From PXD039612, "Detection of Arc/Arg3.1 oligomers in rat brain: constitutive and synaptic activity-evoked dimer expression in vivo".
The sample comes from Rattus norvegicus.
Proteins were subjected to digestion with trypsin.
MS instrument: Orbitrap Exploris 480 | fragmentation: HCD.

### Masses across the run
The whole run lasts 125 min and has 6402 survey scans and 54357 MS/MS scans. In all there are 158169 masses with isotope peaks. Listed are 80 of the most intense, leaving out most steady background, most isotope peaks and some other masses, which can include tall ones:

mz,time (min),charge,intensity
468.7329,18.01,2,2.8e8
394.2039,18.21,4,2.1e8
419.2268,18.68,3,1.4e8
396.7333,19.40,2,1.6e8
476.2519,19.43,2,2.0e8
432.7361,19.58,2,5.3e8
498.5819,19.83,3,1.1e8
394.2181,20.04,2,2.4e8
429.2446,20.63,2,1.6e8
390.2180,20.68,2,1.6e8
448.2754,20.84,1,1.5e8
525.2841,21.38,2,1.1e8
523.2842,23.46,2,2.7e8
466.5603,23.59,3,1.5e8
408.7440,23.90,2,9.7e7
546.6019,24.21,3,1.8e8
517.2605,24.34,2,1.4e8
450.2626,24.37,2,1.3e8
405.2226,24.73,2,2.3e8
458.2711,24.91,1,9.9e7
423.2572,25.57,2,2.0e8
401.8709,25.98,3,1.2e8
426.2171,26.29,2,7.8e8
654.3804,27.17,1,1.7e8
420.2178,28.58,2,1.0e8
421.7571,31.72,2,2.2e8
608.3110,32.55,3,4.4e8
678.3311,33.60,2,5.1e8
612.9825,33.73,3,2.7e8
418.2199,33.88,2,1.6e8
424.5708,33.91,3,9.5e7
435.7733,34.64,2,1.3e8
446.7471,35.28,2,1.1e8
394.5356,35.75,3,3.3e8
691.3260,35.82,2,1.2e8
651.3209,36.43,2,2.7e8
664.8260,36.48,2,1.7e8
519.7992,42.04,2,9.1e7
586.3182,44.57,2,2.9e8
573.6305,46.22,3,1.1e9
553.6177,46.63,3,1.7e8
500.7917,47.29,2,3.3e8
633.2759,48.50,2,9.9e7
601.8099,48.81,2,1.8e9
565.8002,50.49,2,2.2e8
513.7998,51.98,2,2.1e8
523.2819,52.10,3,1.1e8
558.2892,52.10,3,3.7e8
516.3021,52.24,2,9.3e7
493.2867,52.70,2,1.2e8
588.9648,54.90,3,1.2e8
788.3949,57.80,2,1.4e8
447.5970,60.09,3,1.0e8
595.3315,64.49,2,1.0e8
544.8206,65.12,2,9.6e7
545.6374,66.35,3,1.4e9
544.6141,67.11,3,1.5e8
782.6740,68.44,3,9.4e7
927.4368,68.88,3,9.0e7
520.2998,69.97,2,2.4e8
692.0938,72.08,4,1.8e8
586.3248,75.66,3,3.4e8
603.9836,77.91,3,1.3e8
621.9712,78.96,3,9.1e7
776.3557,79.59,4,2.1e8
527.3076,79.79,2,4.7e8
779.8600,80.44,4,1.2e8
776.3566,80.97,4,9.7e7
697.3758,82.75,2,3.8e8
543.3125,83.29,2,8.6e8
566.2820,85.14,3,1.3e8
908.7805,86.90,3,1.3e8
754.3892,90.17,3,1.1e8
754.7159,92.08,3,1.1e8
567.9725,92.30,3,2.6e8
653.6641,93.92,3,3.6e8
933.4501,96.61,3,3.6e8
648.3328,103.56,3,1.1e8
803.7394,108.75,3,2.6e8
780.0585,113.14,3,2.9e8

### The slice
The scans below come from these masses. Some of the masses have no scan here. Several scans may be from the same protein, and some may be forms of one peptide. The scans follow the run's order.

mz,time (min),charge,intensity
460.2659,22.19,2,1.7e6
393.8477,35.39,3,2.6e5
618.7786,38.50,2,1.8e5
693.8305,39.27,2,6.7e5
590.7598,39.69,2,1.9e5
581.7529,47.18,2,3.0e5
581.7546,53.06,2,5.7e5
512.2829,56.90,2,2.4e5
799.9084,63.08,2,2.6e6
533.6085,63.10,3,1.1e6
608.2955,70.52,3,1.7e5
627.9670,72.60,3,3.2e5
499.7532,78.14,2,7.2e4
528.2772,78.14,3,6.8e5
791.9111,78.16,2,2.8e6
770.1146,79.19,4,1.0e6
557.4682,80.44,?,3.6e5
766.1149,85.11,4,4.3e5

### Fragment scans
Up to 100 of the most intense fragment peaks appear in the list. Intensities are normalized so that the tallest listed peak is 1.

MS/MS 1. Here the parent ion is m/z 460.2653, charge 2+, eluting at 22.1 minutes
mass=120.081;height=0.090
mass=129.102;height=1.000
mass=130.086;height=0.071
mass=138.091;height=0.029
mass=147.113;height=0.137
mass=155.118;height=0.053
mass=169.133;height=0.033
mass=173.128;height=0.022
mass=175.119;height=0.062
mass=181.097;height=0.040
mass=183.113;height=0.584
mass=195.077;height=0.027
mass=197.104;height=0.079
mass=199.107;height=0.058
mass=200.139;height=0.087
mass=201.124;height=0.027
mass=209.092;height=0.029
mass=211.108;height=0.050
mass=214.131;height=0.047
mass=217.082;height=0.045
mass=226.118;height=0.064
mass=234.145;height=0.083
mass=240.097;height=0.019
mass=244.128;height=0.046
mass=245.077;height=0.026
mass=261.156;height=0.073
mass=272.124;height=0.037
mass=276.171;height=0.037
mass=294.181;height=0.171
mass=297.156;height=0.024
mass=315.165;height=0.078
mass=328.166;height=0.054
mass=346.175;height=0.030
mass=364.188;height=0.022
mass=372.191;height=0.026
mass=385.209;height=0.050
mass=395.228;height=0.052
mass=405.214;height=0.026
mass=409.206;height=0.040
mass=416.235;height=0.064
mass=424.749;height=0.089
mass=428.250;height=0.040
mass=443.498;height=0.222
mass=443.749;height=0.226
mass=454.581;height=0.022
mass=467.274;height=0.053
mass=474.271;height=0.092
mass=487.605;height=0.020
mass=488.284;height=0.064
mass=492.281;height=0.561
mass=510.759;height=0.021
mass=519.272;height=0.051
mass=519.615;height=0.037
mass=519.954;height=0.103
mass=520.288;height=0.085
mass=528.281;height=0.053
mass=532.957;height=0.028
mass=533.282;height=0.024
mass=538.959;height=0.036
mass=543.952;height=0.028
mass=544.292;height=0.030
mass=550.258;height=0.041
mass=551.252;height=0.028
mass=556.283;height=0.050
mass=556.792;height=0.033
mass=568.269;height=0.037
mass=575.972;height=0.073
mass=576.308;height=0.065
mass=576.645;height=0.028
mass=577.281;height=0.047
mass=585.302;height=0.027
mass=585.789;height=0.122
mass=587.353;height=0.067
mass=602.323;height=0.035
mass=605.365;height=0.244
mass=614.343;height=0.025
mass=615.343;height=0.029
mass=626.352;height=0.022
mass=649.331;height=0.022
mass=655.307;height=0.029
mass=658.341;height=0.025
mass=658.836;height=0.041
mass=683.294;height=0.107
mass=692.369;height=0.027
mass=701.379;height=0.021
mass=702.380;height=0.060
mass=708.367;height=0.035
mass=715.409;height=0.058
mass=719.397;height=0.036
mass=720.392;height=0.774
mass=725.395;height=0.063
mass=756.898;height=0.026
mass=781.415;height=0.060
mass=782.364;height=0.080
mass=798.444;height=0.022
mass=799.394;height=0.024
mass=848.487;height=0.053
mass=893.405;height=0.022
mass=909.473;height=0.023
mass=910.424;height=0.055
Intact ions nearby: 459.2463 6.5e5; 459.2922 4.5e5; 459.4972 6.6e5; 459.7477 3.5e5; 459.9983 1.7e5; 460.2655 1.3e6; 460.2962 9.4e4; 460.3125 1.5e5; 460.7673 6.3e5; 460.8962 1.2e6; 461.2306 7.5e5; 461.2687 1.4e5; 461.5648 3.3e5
Peptide call: AKDLPTFK, 99%
Protein: Phosphatidylinositol 5-phosphate 4-kinase type-2 beta (Pip4k2b, O88377)
Fragment ions:
147.113  y1
294.181  y2
395.228  y3
492.281  y4
605.365  y5
720.392  y6
848.487  y7
424.749  y7^2
200.139  b2
315.165  b3
428.250  b4
626.352  b6
129.102  y1-18
130.086  y1-17
276.171  y2-18
474.271  y4-18
587.353  y5-18
702.380  y6-18
416.235  y7-17^2
183.113  b2-17
297.156  b3-18
181.097  int PT-18
199.107  int PT
244.128  int KD
328.166  int PTF-18
346.175  int PTF
120.081  Imm-F

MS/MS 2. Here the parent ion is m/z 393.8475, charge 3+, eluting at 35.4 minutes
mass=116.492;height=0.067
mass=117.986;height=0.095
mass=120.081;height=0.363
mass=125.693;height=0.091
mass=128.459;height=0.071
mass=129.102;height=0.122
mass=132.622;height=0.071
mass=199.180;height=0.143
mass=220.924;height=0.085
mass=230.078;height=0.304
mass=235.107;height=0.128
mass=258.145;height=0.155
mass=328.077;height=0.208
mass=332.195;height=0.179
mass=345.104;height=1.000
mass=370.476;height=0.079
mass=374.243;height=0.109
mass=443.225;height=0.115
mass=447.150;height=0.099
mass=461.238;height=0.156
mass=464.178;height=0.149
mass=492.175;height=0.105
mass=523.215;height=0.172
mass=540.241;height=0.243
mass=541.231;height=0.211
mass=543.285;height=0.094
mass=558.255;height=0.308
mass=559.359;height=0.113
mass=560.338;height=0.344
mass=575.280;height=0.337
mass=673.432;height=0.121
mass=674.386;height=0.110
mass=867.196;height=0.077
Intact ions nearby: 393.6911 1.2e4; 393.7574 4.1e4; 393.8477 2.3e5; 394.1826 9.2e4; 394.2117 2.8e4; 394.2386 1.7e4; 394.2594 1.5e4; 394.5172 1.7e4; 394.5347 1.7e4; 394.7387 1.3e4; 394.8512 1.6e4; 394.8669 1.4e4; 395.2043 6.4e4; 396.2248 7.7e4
Peptide call: DNDFINEGQK, 50% / DNDFLNEGQK, 50%
These differ only by I and L, which have the same mass.
Protein: Phosphatidylinositol 5-phosphate 4-kinase type-2 beta (Pip4k2b, O88377) (or a close relative)
Fragment ions for the first candidate:
332.195  y3
461.238  y4
575.280  y5
230.078  b2
345.104  b3
492.175  b4
129.102  y1-18
258.145  y2-17
443.225  y4-18
558.255  y5-17
328.077  b3-17
464.178  a4
120.081  Imm-F

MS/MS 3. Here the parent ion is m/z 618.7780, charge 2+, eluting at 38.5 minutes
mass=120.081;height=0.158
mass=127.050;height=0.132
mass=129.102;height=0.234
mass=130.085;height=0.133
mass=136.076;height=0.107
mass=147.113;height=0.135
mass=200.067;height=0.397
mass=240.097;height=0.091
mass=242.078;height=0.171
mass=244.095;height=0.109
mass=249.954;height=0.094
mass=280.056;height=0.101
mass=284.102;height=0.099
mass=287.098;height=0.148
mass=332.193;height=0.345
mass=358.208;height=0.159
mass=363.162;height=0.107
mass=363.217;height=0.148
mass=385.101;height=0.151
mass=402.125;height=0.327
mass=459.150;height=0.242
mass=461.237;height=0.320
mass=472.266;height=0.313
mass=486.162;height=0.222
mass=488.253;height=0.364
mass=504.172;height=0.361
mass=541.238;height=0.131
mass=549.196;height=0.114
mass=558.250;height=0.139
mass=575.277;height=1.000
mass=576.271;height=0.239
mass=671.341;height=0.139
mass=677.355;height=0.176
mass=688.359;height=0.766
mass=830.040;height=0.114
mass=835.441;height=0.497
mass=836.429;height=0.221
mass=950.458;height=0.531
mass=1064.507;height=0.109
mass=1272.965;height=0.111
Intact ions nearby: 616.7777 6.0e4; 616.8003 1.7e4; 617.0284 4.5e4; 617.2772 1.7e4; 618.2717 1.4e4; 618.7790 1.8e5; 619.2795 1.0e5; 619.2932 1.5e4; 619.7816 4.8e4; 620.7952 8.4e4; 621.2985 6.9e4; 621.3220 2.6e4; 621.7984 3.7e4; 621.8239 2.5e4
Peptide call: [Carbamidomethyl]-DNDFINEGQK, 35% / [Carbamidomethyl]-DNDFLNEGQK, 35% / D[Carbamidomethyl]NDFINEGQK, 20%
Protein: Phosphatidylinositol 5-phosphate 4-kinase type-2 beta (Pip4k2b, O88377) (or a close relative)
Fragment ions for the first candidate:
147.113  y1
332.193  y3
461.237  y4
575.277  y5
688.359  y6
835.441  y7
950.458  y8
1064.507  y9
287.098  b2
402.125  b3
549.196  b4
129.102  y1-18
130.085  y1-17
558.250  y5-17
671.341  y6-17
385.101  b3-17
244.095  int NE
120.081  Imm-F

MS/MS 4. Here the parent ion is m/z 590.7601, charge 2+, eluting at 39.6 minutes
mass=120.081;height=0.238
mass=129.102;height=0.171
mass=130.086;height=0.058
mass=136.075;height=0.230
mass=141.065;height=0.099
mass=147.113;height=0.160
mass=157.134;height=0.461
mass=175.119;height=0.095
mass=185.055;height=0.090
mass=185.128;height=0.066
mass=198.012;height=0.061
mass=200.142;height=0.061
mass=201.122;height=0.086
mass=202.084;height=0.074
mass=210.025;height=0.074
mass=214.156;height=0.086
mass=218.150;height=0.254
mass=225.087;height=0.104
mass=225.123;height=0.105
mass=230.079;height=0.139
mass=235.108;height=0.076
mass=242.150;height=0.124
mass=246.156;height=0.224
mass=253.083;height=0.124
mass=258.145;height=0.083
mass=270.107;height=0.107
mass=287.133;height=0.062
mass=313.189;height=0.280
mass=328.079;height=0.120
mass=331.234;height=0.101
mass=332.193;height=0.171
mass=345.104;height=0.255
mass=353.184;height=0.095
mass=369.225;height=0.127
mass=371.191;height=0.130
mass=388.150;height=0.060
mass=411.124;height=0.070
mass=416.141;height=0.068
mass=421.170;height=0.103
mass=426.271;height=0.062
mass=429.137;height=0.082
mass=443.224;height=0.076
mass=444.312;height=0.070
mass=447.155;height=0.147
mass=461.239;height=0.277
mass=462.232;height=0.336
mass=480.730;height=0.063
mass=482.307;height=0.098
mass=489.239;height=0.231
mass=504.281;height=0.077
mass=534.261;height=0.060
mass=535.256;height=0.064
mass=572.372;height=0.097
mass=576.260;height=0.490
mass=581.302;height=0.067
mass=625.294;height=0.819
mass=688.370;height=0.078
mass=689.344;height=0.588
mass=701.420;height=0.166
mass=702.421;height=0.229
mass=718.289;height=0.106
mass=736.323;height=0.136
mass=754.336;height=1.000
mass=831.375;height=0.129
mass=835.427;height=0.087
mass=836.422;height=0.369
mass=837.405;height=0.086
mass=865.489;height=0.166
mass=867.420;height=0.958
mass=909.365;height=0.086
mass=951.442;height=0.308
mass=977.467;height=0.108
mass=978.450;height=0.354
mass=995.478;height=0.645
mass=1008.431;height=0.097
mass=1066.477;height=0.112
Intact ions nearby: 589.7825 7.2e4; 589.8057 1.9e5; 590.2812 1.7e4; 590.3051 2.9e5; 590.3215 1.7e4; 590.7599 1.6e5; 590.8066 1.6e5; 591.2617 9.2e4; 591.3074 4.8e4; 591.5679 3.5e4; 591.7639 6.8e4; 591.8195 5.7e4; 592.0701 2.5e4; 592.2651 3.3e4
Peptide call: DNDFIN[Deamidated]EGQK, 50% / DNDFLN[Deamidated]EGQK, 50%
These differ only by I and L, which have the same mass.
Protein: Phosphatidylinositol 5-phosphate 4-kinase type-2 beta (Pip4k2b, O88377) (or a close relative)
Fragment ions for the first candidate:
147.113  y1
332.193  y3
461.239  y4
576.260  y5
689.344  y6
836.422  y7
951.442  y8
230.079  b2
345.104  b3
129.102  y1-18
130.086  y1-17
258.145  y2-17
443.224  y4-18
328.079  b3-17
202.084  a2
120.081  Imm-F

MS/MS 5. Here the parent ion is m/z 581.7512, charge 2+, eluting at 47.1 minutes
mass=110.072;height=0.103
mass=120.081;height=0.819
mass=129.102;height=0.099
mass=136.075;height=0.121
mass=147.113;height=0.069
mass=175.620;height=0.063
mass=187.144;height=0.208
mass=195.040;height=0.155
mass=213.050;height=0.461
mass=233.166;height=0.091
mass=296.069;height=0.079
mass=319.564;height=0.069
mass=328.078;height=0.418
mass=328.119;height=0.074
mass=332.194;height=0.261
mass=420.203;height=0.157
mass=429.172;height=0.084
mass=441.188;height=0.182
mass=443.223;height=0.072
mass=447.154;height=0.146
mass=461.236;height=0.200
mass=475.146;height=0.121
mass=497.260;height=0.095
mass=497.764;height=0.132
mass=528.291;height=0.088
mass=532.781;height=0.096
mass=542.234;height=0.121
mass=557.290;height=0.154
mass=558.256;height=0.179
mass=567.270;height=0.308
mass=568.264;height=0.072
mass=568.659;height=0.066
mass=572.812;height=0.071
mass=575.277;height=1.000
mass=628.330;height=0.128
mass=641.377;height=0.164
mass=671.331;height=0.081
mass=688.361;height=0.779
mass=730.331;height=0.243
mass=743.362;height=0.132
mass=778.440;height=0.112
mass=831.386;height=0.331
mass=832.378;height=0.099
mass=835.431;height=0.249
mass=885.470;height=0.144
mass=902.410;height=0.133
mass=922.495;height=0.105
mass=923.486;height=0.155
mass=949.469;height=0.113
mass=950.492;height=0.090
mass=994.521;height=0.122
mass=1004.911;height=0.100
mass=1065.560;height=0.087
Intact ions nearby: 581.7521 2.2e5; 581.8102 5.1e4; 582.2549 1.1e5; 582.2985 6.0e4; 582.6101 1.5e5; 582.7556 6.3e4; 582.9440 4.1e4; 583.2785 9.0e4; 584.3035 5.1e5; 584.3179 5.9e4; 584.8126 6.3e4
Peptide call: DN[Ammonia-loss]DFINEGQK, 20% / DN[Ammonia-loss]DFLNEGQK, 20%
These differ only by I and L, which have the same mass.
Protein: Phosphatidylinositol 5-phosphate 4-kinase type-2 beta (Pip4k2b, O88377) (or a close relative), if the peptide is right
Fragment ions for the first candidate:
147.113  y1
332.194  y3
461.236  y4
575.277  y5
688.361  y6
835.431  y7
213.050  b2
328.078  b3
475.146  b4
129.102  y1-18
443.223  y4-18
558.256  y5-17
671.331  y6-17
195.040  b2-18
447.154  a4
429.172  int NEGQ
120.081  Imm-F

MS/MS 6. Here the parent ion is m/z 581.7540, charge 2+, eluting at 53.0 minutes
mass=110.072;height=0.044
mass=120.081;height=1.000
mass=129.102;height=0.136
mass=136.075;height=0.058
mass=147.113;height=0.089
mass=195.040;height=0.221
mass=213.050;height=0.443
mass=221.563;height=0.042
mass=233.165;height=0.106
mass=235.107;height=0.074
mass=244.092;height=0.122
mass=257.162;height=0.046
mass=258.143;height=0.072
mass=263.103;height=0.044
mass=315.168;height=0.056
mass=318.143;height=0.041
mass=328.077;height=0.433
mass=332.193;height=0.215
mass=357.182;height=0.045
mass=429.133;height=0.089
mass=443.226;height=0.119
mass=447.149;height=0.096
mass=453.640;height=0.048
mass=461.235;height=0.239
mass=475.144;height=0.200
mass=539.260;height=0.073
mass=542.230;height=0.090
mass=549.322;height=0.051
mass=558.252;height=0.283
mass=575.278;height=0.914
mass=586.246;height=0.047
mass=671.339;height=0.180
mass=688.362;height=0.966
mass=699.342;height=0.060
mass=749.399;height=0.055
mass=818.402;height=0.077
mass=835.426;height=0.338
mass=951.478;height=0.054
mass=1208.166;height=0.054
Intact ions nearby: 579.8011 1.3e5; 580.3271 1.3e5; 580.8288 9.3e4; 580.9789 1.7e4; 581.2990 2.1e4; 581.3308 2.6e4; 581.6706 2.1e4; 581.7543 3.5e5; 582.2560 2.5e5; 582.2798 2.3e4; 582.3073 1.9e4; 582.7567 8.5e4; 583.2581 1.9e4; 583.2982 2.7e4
Peptide call: DN[Ammonia-loss]DFINEGQK, 35% / DN[Ammonia-loss]DFLNEGQK, 35%
These differ only by I and L, which have the same mass.
Protein: Phosphatidylinositol 5-phosphate 4-kinase type-2 beta (Pip4k2b, O88377) (or a close relative), if the peptide is right
Fragment ions for the first candidate:
147.113  y1
332.193  y3
461.235  y4
575.278  y5
688.362  y6
835.426  y7
213.050  b2
328.077  b3
475.144  b4
129.102  y1-18
257.162  y2-18
258.143  y2-17
315.168  y3-17
443.226  y4-18
558.252  y5-17
671.339  y6-17
818.402  y7-17
195.040  b2-18
447.149  a4
235.107  int DF-28
244.092  int NE
263.103  int DF
120.081  Imm-F

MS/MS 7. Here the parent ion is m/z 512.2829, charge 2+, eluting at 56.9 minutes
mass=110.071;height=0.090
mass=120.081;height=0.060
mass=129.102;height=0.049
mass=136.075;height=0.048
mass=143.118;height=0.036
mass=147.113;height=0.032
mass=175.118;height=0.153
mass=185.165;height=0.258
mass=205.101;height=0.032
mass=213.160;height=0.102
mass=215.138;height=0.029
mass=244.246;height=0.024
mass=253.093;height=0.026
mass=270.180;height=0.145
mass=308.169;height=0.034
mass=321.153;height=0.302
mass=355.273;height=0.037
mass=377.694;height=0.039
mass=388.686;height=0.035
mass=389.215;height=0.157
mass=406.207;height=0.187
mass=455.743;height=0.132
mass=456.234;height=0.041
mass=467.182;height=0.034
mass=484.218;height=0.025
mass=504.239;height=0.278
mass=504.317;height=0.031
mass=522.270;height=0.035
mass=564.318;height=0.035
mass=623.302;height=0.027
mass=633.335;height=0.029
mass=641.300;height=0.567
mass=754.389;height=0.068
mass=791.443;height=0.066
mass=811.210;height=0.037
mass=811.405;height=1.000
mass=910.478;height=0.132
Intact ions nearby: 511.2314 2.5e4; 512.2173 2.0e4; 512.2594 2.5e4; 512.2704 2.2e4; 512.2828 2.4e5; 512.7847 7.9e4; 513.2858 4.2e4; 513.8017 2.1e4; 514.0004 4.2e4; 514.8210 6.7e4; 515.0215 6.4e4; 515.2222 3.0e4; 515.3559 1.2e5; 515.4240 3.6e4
Peptide call: LVGIHDVDR, 99%
Protein: Phosphatidylinositol 5-phosphate 4-kinase type-2 beta (Pip4k2b, O88377)
Fragment ions:
175.118  y1
389.215  y3
504.239  y4
641.300  y5
321.153  y5^2
754.389  y6
377.694  y6^2
811.405  y7
406.207  y7^2
910.478  y8
455.743  y8^2
213.160  b2
270.180  b3
623.302  y5-18
185.165  a2
253.093  int HD
308.169  int GIH
110.071  Imm-H

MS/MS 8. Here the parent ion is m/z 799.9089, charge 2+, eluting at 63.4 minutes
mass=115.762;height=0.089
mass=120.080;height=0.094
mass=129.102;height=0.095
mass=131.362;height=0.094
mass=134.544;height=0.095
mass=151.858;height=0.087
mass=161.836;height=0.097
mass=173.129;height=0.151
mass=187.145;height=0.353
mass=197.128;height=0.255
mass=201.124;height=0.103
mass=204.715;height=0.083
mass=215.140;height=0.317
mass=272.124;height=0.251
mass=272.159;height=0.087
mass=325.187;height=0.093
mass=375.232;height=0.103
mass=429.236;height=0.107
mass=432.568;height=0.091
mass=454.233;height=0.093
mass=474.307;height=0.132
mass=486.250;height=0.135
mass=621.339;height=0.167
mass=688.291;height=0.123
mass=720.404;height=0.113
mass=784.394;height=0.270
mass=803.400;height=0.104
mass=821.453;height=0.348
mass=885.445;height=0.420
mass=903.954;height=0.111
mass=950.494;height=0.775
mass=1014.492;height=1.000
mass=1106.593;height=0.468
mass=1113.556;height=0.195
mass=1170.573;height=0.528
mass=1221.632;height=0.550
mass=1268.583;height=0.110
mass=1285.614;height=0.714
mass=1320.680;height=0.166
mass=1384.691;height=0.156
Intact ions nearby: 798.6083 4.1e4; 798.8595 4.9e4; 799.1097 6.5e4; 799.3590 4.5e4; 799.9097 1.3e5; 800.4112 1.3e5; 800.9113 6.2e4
Peptide call: LTVDGVETYM[Oxidation]VVTR, 99%
Protein: Phosphatidylinositol 5-phosphate 4-kinase type-2 beta (Pip4k2b, O88377)
Fragment ions:
375.232  y3
474.307  y4
621.339  y5
784.394  y6
885.445  y7
1014.492  y8
1113.556  y9
1170.573  y10
1285.614  y11
1384.691  y12
215.140  b2
429.236  b4
486.250  b5
720.404  y6-64
821.453  y7-64
950.494  y8-64
1268.583  y11-17
1320.680  y12-64
197.128  b2-18
187.145  a2
173.129  int TV-28
201.124  int TV
272.124  int VDG

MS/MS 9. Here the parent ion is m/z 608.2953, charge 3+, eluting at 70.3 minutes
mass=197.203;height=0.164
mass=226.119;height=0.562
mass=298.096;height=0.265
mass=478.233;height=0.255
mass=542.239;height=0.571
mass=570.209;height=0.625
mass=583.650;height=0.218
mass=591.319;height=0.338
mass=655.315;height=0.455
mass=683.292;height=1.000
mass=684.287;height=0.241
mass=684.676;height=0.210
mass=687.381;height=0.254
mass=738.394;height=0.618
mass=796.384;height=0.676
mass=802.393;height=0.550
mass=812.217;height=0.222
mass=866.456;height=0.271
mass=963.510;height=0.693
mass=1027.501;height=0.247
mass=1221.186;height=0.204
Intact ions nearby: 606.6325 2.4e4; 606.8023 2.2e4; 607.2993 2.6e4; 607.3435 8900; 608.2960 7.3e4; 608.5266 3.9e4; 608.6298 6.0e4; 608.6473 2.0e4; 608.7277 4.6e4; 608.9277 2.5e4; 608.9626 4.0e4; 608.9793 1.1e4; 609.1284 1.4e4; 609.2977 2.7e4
Peptide call: C[Carbamidomethyl]HGNTLLPQFLGM[Oxidation]YR, 99%
Protein: Phosphatidylinositol 5-phosphate 4-kinase type-2 beta (Pip4k2b, O88377) (or a close relative)
Fragment ions:
542.239  y4
802.393  y6
1027.501  y8
298.096  b2
570.209  b5
683.292  b6
796.384  b7
738.394  y6-64
866.456  y7-64
963.510  y8-64
226.119  int PQ

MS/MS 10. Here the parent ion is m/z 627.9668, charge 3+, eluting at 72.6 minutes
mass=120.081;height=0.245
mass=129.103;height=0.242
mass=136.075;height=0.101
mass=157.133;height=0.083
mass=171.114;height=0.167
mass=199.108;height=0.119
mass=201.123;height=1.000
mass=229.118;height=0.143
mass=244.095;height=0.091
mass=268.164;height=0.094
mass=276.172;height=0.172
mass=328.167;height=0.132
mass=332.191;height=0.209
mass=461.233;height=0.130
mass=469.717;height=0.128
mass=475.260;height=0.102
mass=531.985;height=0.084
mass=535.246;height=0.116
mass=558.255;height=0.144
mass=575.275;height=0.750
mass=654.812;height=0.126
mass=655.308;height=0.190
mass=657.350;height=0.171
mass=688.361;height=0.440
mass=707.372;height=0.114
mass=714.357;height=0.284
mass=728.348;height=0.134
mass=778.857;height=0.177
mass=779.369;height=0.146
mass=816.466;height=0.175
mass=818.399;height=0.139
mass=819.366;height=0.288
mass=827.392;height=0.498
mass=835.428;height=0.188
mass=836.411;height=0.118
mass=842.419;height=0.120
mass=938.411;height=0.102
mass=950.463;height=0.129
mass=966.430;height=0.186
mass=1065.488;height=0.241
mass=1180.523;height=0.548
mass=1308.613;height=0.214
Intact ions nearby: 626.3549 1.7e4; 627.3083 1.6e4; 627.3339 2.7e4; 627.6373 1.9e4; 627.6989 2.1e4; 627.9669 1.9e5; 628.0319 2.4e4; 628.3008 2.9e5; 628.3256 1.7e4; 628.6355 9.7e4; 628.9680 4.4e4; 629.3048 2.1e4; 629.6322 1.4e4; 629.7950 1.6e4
Peptide call: DLPTFKDN[Deamidated]DFLNEGQK, 98%
Protein: Phosphatidylinositol 5-phosphate 4-kinase type-2 beta (Pip4k2b, O88377)
Fragment ions:
332.191  y3
461.233  y4
575.275  y5
688.361  y6
835.428  y7
950.463  y8
1065.488  y9
1180.523  y10
1308.613  y11
654.812  y11^2
728.348  y12^2
778.857  y13^2
827.392  y14^2
229.118  b2
129.103  y1-18
558.255  y5-17
818.399  y7-17
201.123  a2
171.114  int PT-28
199.108  int PT
244.095  int NE
276.172  int FK
120.081  Imm-F
655.308  y11^2+i

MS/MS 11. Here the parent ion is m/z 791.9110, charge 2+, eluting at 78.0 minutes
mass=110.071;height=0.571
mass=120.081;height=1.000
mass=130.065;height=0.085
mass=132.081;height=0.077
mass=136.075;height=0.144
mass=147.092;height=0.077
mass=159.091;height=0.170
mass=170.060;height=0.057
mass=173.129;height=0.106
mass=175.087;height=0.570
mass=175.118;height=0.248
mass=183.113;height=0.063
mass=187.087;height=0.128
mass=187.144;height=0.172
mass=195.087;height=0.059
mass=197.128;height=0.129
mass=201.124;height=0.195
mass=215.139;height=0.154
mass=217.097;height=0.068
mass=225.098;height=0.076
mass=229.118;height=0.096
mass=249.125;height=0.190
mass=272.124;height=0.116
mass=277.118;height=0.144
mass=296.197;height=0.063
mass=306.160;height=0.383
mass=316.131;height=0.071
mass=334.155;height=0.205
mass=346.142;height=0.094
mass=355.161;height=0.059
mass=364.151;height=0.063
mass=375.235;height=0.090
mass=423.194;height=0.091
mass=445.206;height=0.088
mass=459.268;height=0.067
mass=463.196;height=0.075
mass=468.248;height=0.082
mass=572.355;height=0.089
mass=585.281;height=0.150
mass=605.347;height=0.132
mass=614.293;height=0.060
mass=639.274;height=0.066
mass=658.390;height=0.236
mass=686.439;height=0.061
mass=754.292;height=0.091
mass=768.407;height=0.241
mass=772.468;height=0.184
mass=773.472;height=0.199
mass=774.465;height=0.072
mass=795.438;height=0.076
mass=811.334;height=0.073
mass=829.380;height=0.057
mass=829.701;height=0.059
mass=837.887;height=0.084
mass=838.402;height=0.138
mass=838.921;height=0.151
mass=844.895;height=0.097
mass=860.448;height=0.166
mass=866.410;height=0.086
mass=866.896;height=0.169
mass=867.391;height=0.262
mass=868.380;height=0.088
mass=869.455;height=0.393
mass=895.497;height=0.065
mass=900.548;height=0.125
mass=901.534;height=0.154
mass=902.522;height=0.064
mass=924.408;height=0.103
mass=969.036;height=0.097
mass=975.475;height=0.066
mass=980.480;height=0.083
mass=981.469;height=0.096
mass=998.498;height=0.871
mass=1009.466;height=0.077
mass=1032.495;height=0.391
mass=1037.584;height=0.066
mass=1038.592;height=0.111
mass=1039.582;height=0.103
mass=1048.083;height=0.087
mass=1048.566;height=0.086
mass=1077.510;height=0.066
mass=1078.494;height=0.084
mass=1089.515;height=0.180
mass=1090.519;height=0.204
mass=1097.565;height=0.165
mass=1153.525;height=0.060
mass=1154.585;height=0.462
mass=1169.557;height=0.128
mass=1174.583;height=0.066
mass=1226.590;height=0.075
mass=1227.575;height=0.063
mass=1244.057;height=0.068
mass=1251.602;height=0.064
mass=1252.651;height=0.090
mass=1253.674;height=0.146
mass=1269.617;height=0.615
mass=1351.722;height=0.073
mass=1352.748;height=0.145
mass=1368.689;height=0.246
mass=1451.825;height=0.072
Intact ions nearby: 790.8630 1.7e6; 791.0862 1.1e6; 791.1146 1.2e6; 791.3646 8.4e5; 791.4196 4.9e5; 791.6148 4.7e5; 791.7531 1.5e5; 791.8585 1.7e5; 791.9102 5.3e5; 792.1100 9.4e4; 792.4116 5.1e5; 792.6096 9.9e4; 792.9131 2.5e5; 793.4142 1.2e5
Against scan 8, the neutral mass is about 16.00 Da lighter. Shared peaks include that scan's b2 and y3. Shifted by that mass: that scan's y5 to 605.347, y6 to 768.407, y7 to 869.455, y8 to 998.498, y9 to 1097.565.
Peptide call: LTVDGVETYMVVTR, 99%
Protein: Phosphatidylinositol 5-phosphate 4-kinase type-2 beta (Pip4k2b, O88377)
Fragment ions:
175.118  y1
375.235  y3
605.347  y5
768.407  y6
869.455  y7
998.498  y8
1097.565  y9
1154.585  y10
1269.617  y11
1368.689  y12
215.139  b2
980.480  y8-18
981.469  y8-17
1251.602  y11-18
197.128  b2-18
296.197  b3-18
468.248  b5-18
187.144  a2
272.124  int VDG
136.075  Imm-Y

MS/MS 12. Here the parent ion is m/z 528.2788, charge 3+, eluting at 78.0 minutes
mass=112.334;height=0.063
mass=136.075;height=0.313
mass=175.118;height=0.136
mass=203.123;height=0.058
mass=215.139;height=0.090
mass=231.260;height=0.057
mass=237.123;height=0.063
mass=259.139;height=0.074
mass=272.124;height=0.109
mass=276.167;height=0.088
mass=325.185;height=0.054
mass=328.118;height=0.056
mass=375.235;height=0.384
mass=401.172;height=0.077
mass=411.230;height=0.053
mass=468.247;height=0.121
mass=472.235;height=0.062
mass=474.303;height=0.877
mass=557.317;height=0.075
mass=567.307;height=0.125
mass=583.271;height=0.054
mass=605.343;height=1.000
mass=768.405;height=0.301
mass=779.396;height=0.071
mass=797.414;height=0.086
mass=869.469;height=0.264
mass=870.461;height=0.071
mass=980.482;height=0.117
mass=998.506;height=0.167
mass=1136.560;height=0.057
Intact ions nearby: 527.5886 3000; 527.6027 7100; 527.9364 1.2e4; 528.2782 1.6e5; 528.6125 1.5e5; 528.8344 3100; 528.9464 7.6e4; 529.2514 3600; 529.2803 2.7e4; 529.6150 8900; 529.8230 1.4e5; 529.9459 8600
Same neutral mass as scan 11, in a different charge state and at about the same time. The peaks in common include scan 11's b2, y1, y3, y5, y6 and y8.
Peptide call: LTVDGVETYMVVTR, 99%
Protein: Phosphatidylinositol 5-phosphate 4-kinase type-2 beta (Pip4k2b, O88377)
Fragment ions:
175.118  y1
276.167  y2
375.235  y3
474.303  y4
605.343  y5
768.405  y6
998.506  y8
215.139  b2
259.139  y2-17
980.482  y8-18
468.247  b5-18
567.307  b6-18
272.124  int VDG
136.075  Imm-Y

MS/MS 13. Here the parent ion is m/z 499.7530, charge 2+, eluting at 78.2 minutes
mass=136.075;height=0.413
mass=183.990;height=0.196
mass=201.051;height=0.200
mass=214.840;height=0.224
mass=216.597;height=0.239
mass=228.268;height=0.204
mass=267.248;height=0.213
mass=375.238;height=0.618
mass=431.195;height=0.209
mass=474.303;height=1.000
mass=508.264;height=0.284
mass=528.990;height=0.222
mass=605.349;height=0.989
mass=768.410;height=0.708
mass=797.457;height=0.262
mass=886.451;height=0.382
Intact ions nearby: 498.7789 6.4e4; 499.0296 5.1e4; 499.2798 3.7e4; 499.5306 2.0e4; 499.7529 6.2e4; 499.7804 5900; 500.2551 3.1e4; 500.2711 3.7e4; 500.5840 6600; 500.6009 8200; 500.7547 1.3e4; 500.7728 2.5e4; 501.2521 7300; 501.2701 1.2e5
Against scan 11, this peptide measures about 584.32 Da lighter. The two peak together, so the shorter may have broken off the longer in the ion source. Shared peaks include scan 11's y3, y5 and y6.
Peptide call: ETYMVVTR, 99%
Protein: Phosphatidylinositol 5-phosphate 4-kinase type-2 beta (Pip4k2b, O88377)
Fragment ions:
375.238  y3
474.303  y4
605.349  y5
768.410  y6
136.075  Imm-Y

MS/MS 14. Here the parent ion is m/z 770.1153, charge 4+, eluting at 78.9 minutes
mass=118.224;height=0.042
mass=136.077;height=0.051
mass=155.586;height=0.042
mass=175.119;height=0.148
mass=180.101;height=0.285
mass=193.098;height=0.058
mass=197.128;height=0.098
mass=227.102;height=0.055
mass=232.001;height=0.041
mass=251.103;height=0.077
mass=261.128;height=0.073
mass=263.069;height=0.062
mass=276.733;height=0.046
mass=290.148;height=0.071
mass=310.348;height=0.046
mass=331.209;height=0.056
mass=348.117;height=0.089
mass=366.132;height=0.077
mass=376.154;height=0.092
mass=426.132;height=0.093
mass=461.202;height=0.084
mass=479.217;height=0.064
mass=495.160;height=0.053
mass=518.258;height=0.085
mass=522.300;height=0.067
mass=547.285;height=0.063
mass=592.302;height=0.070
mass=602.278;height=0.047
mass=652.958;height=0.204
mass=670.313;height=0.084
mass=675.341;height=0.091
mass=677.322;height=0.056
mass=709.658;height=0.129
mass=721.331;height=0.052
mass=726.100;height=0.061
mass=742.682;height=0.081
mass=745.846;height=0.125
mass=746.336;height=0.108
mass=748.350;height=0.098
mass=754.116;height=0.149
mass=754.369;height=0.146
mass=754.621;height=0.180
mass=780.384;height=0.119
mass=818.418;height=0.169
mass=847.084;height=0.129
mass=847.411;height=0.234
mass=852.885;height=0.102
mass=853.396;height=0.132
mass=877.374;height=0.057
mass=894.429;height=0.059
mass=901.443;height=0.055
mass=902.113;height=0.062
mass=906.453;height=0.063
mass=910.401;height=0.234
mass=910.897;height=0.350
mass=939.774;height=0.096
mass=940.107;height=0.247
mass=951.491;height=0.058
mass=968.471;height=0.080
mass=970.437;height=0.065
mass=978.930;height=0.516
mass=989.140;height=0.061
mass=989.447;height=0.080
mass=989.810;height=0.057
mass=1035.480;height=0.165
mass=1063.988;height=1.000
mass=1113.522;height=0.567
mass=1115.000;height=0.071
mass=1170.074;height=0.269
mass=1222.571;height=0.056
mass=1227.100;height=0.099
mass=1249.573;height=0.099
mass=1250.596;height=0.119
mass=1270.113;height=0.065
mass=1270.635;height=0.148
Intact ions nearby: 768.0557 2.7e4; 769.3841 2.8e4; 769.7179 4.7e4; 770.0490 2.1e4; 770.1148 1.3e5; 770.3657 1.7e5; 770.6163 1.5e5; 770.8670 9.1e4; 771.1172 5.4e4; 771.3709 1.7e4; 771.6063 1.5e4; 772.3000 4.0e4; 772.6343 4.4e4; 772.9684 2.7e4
Peptide call: IM[Oxidation]DYSLLVGIHDVDRAEQEETEVEDR, 99%
Protein: Phosphatidylinositol 5-phosphate 4-kinase type-2 beta (Pip4k2b, O88377)
Fragment ions:
175.119  y1
290.148  y2
518.258  y4
748.350  y6
745.846  y12^2
852.885  y14^2
910.401  y15^2
978.930  y16^2
652.958  y16^3
1035.480  y17^2
1063.988  y18^2
709.658  y18^3
1113.522  y19^2
742.682  y19^3
1170.074  y20^2
780.384  y20^3
1270.113  y22^2
847.084  y22^3
901.443  y23^3
939.774  y24^3
261.128  b2
376.154  b3
951.491  b8
197.128  b2-64
675.341  b6-64
721.331  b6-18
754.116  prec-64^4
251.103  int YS
263.069  int M[Oxidation]D
348.117  int DYS-18
366.132  int DYS
426.132  int M[Oxidation]DY
479.217  int DYSL
136.077  Imm-Y
754.369  prec-64^4+i
754.621  prec-64^4+2i
847.411  y22^3+i
910.897  y15^2+i
940.107  y24^3+i

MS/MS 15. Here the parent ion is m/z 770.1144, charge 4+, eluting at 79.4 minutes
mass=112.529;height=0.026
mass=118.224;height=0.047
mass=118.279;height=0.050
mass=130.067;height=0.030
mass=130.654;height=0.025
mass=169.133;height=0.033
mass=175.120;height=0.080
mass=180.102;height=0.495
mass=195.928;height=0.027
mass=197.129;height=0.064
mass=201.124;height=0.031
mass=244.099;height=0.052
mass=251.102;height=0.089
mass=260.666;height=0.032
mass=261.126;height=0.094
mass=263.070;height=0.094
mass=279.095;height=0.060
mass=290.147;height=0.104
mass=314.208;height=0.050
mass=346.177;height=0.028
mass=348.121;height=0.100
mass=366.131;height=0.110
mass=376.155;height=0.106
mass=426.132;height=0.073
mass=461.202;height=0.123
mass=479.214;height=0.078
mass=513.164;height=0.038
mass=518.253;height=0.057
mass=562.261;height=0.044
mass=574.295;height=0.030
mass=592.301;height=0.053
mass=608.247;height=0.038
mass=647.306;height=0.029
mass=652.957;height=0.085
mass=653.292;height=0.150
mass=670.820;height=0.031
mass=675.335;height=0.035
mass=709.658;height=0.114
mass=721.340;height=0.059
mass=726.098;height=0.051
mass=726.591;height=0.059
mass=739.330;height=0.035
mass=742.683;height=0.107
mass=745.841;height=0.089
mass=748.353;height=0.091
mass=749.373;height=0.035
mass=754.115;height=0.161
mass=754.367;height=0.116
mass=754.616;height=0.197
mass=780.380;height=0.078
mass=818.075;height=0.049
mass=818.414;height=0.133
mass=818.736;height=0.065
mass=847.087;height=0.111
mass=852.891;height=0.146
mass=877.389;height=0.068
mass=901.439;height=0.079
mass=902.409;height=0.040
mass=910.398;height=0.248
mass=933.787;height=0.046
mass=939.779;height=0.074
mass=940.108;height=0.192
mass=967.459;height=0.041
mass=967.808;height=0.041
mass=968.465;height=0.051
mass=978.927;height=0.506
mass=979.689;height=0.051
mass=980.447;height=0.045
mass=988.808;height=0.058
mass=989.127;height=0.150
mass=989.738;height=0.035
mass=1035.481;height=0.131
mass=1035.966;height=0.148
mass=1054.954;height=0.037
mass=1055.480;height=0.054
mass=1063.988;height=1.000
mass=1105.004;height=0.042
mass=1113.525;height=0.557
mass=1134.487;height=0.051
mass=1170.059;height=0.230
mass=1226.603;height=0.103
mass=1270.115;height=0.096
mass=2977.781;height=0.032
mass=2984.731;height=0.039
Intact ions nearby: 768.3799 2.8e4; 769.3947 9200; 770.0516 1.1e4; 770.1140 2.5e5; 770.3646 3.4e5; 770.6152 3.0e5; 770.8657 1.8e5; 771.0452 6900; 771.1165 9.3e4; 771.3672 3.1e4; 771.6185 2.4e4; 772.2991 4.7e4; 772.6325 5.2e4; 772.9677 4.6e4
Same precursor as scan 14. The peaks in common include scan 14's y19^2, y19^3, y20^2, y20^3, y22^2, y22^3, y23^3 and y24^3.
Peptide call: IM[Oxidation]DYSLLVGIHDVDRAEQEETEVEDR, 99%
Protein: Phosphatidylinositol 5-phosphate 4-kinase type-2 beta (Pip4k2b, O88377)
Fragment ions:
175.120  y1
290.147  y2
518.253  y4
647.306  y5
748.353  y6
877.389  y7
1134.487  y9
745.841  y12^2
852.891  y14^2
910.398  y15^2
978.927  y16^2
652.957  y16^3
1035.481  y17^2
1063.988  y18^2
709.658  y18^3
1113.525  y19^2
742.683  y19^3
1170.059  y20^2
780.380  y20^3
1226.603  y21^2
818.075  y21^3
1270.115  y22^2
847.087  y22^3
901.439  y23^3
939.779  y24^3
988.808  y25^3
261.126  b2
376.155  b3
739.330  b6
968.465  b25^3
1055.480  y18-17^2
1105.004  y19-17^2
197.129  b2-64
608.247  b5-18
675.335  b6-64
754.115  prec-64^4
201.124  int SL
251.102  int YS
263.070  int M[Oxidation]D
314.208  int SLL
348.121  int DYS-18
366.131  int DYS
426.132  int M[Oxidation]DY
479.214  int DYSL
513.164  int M[Oxidation]DYS
653.292  y16^3+i
754.367  prec-64^4+i
754.616  prec-64^4+2i
818.414  y21^3+i
940.108  y24^3+i

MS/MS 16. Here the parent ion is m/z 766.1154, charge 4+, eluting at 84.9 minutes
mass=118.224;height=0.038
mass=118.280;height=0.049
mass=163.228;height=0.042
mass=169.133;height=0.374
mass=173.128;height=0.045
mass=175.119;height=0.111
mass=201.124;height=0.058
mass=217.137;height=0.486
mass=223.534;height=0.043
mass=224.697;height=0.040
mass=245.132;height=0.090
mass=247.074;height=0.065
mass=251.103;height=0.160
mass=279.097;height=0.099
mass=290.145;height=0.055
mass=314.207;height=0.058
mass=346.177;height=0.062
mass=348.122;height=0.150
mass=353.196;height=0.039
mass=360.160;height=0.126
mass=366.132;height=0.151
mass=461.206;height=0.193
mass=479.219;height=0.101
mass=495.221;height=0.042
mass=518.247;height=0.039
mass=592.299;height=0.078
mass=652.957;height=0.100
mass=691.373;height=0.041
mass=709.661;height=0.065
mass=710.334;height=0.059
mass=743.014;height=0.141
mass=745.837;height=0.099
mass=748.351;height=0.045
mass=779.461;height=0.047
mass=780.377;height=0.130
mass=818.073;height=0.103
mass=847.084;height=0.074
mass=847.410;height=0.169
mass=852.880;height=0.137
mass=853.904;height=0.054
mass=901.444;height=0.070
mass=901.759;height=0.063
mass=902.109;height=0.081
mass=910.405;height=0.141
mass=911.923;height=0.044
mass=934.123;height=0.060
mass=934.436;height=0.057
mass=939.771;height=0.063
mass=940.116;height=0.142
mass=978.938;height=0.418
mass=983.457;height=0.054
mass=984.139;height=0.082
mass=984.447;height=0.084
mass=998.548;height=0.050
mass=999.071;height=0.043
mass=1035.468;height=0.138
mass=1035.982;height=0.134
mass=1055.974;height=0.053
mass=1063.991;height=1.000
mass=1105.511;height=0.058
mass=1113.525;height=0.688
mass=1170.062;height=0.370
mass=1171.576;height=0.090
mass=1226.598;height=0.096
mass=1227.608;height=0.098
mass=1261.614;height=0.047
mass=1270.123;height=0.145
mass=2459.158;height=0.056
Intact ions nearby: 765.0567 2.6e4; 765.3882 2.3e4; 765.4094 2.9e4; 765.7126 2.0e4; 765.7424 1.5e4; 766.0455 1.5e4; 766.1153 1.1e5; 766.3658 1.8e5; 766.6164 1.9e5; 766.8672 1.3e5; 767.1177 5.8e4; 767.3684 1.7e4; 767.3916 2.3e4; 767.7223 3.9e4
Relative to scan 15, this peptide measures about 16.00 Da lighter. Shared peaks include scan 15's y20^2, y20^3, y21^2, y21^3, y22^2, y22^3, y23^3 and y24^3. Moved by the same mass, divided by the ion's charge: that scan's b2 to 245.132, b3 to 360.160, y25^3 to 983.457.
Peptide call: IMDYSLLVGIHDVDRAEQEETEVEDR, 99%
Protein: Phosphatidylinositol 5-phosphate 4-kinase type-2 beta (Pip4k2b, O88377)
Fragment ions:
175.119  y1
290.145  y2
518.247  y4
748.351  y6
745.837  y12^2
852.880  y14^2
910.405  y15^2
978.938  y16^2
652.957  y16^3
1035.468  y17^2
1063.991  y18^2
709.661  y18^3
1113.525  y19^2
1170.062  y20^2
780.377  y20^3
1226.598  y21^2
818.073  y21^3
1270.123  y22^2
847.084  y22^3
901.444  y23^3
939.771  y24^3
983.457  y25^3
245.132  b2
360.160  b3
1261.614  y22-17^2
217.137  a2
173.128  int SL-28
201.124  int SL
247.074  int MD
251.103  int YS
279.097  int DY
314.207  int SLL
348.122  int DYS-18
366.132  int DYS

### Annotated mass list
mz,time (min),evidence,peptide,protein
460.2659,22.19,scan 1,AKDLPTFK,Pip4k2b
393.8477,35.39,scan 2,DNDFINEGQK (I or L uncertain),Pip4k2b (or a close relative)
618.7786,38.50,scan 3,[Carbamidomethyl]-DNDFINEGQK (site uncertain),Pip4k2b (or a close relative)
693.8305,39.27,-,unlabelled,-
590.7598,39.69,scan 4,DNDFIN[Deamidated]EGQK (I or L uncertain),Pip4k2b (or a close relative)
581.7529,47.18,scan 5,DN[Ammonia-loss]DFINEGQK (only a guess),"Pip4k2b (or a close relative), if the peptide is right"
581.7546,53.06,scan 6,DN[Ammonia-loss]DFINEGQK (only a guess),"Pip4k2b (or a close relative), if the peptide is right"
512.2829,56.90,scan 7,LVGIHDVDR,Pip4k2b
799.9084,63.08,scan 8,LTVDGVETYM[Oxidation]VVTR,Pip4k2b
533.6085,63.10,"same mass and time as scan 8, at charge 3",LTVDGVETYM[Oxidation]VVTR,Pip4k2b
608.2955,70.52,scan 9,C[Carbamidomethyl]HGNTLLPQFLGM[Oxidation]YR,Pip4k2b (or a close relative)
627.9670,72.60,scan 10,DLPTFKDN[Deamidated]DFLNEGQK,Pip4k2b
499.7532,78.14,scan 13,ETYMVVTR,Pip4k2b
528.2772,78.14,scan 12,LTVDGVETYMVVTR,Pip4k2b
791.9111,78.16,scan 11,LTVDGVETYMVVTR,Pip4k2b
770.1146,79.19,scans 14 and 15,IM[Oxidation]DYSLLVGIHDVDRAEQEETEVEDR,Pip4k2b
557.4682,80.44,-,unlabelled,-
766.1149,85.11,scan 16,IMDYSLLVGIHDVDRAEQEETEVEDR,Pip4k2b

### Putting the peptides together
- Scans 1, 2, 3, 4, 7, 8, 9, 10, 11, 12, 13, 14, 15 and 16: 8 peptides of Phosphatidylinositol 5-phosphate 4-kinase type-2 beta (Pip4k2b, O88377). These scans cover residues 174-202, 232-249 and 276-301 of its 416 residues. 2 of the peptides could also come from a close relative. Scans 5 and 6 may belong here too.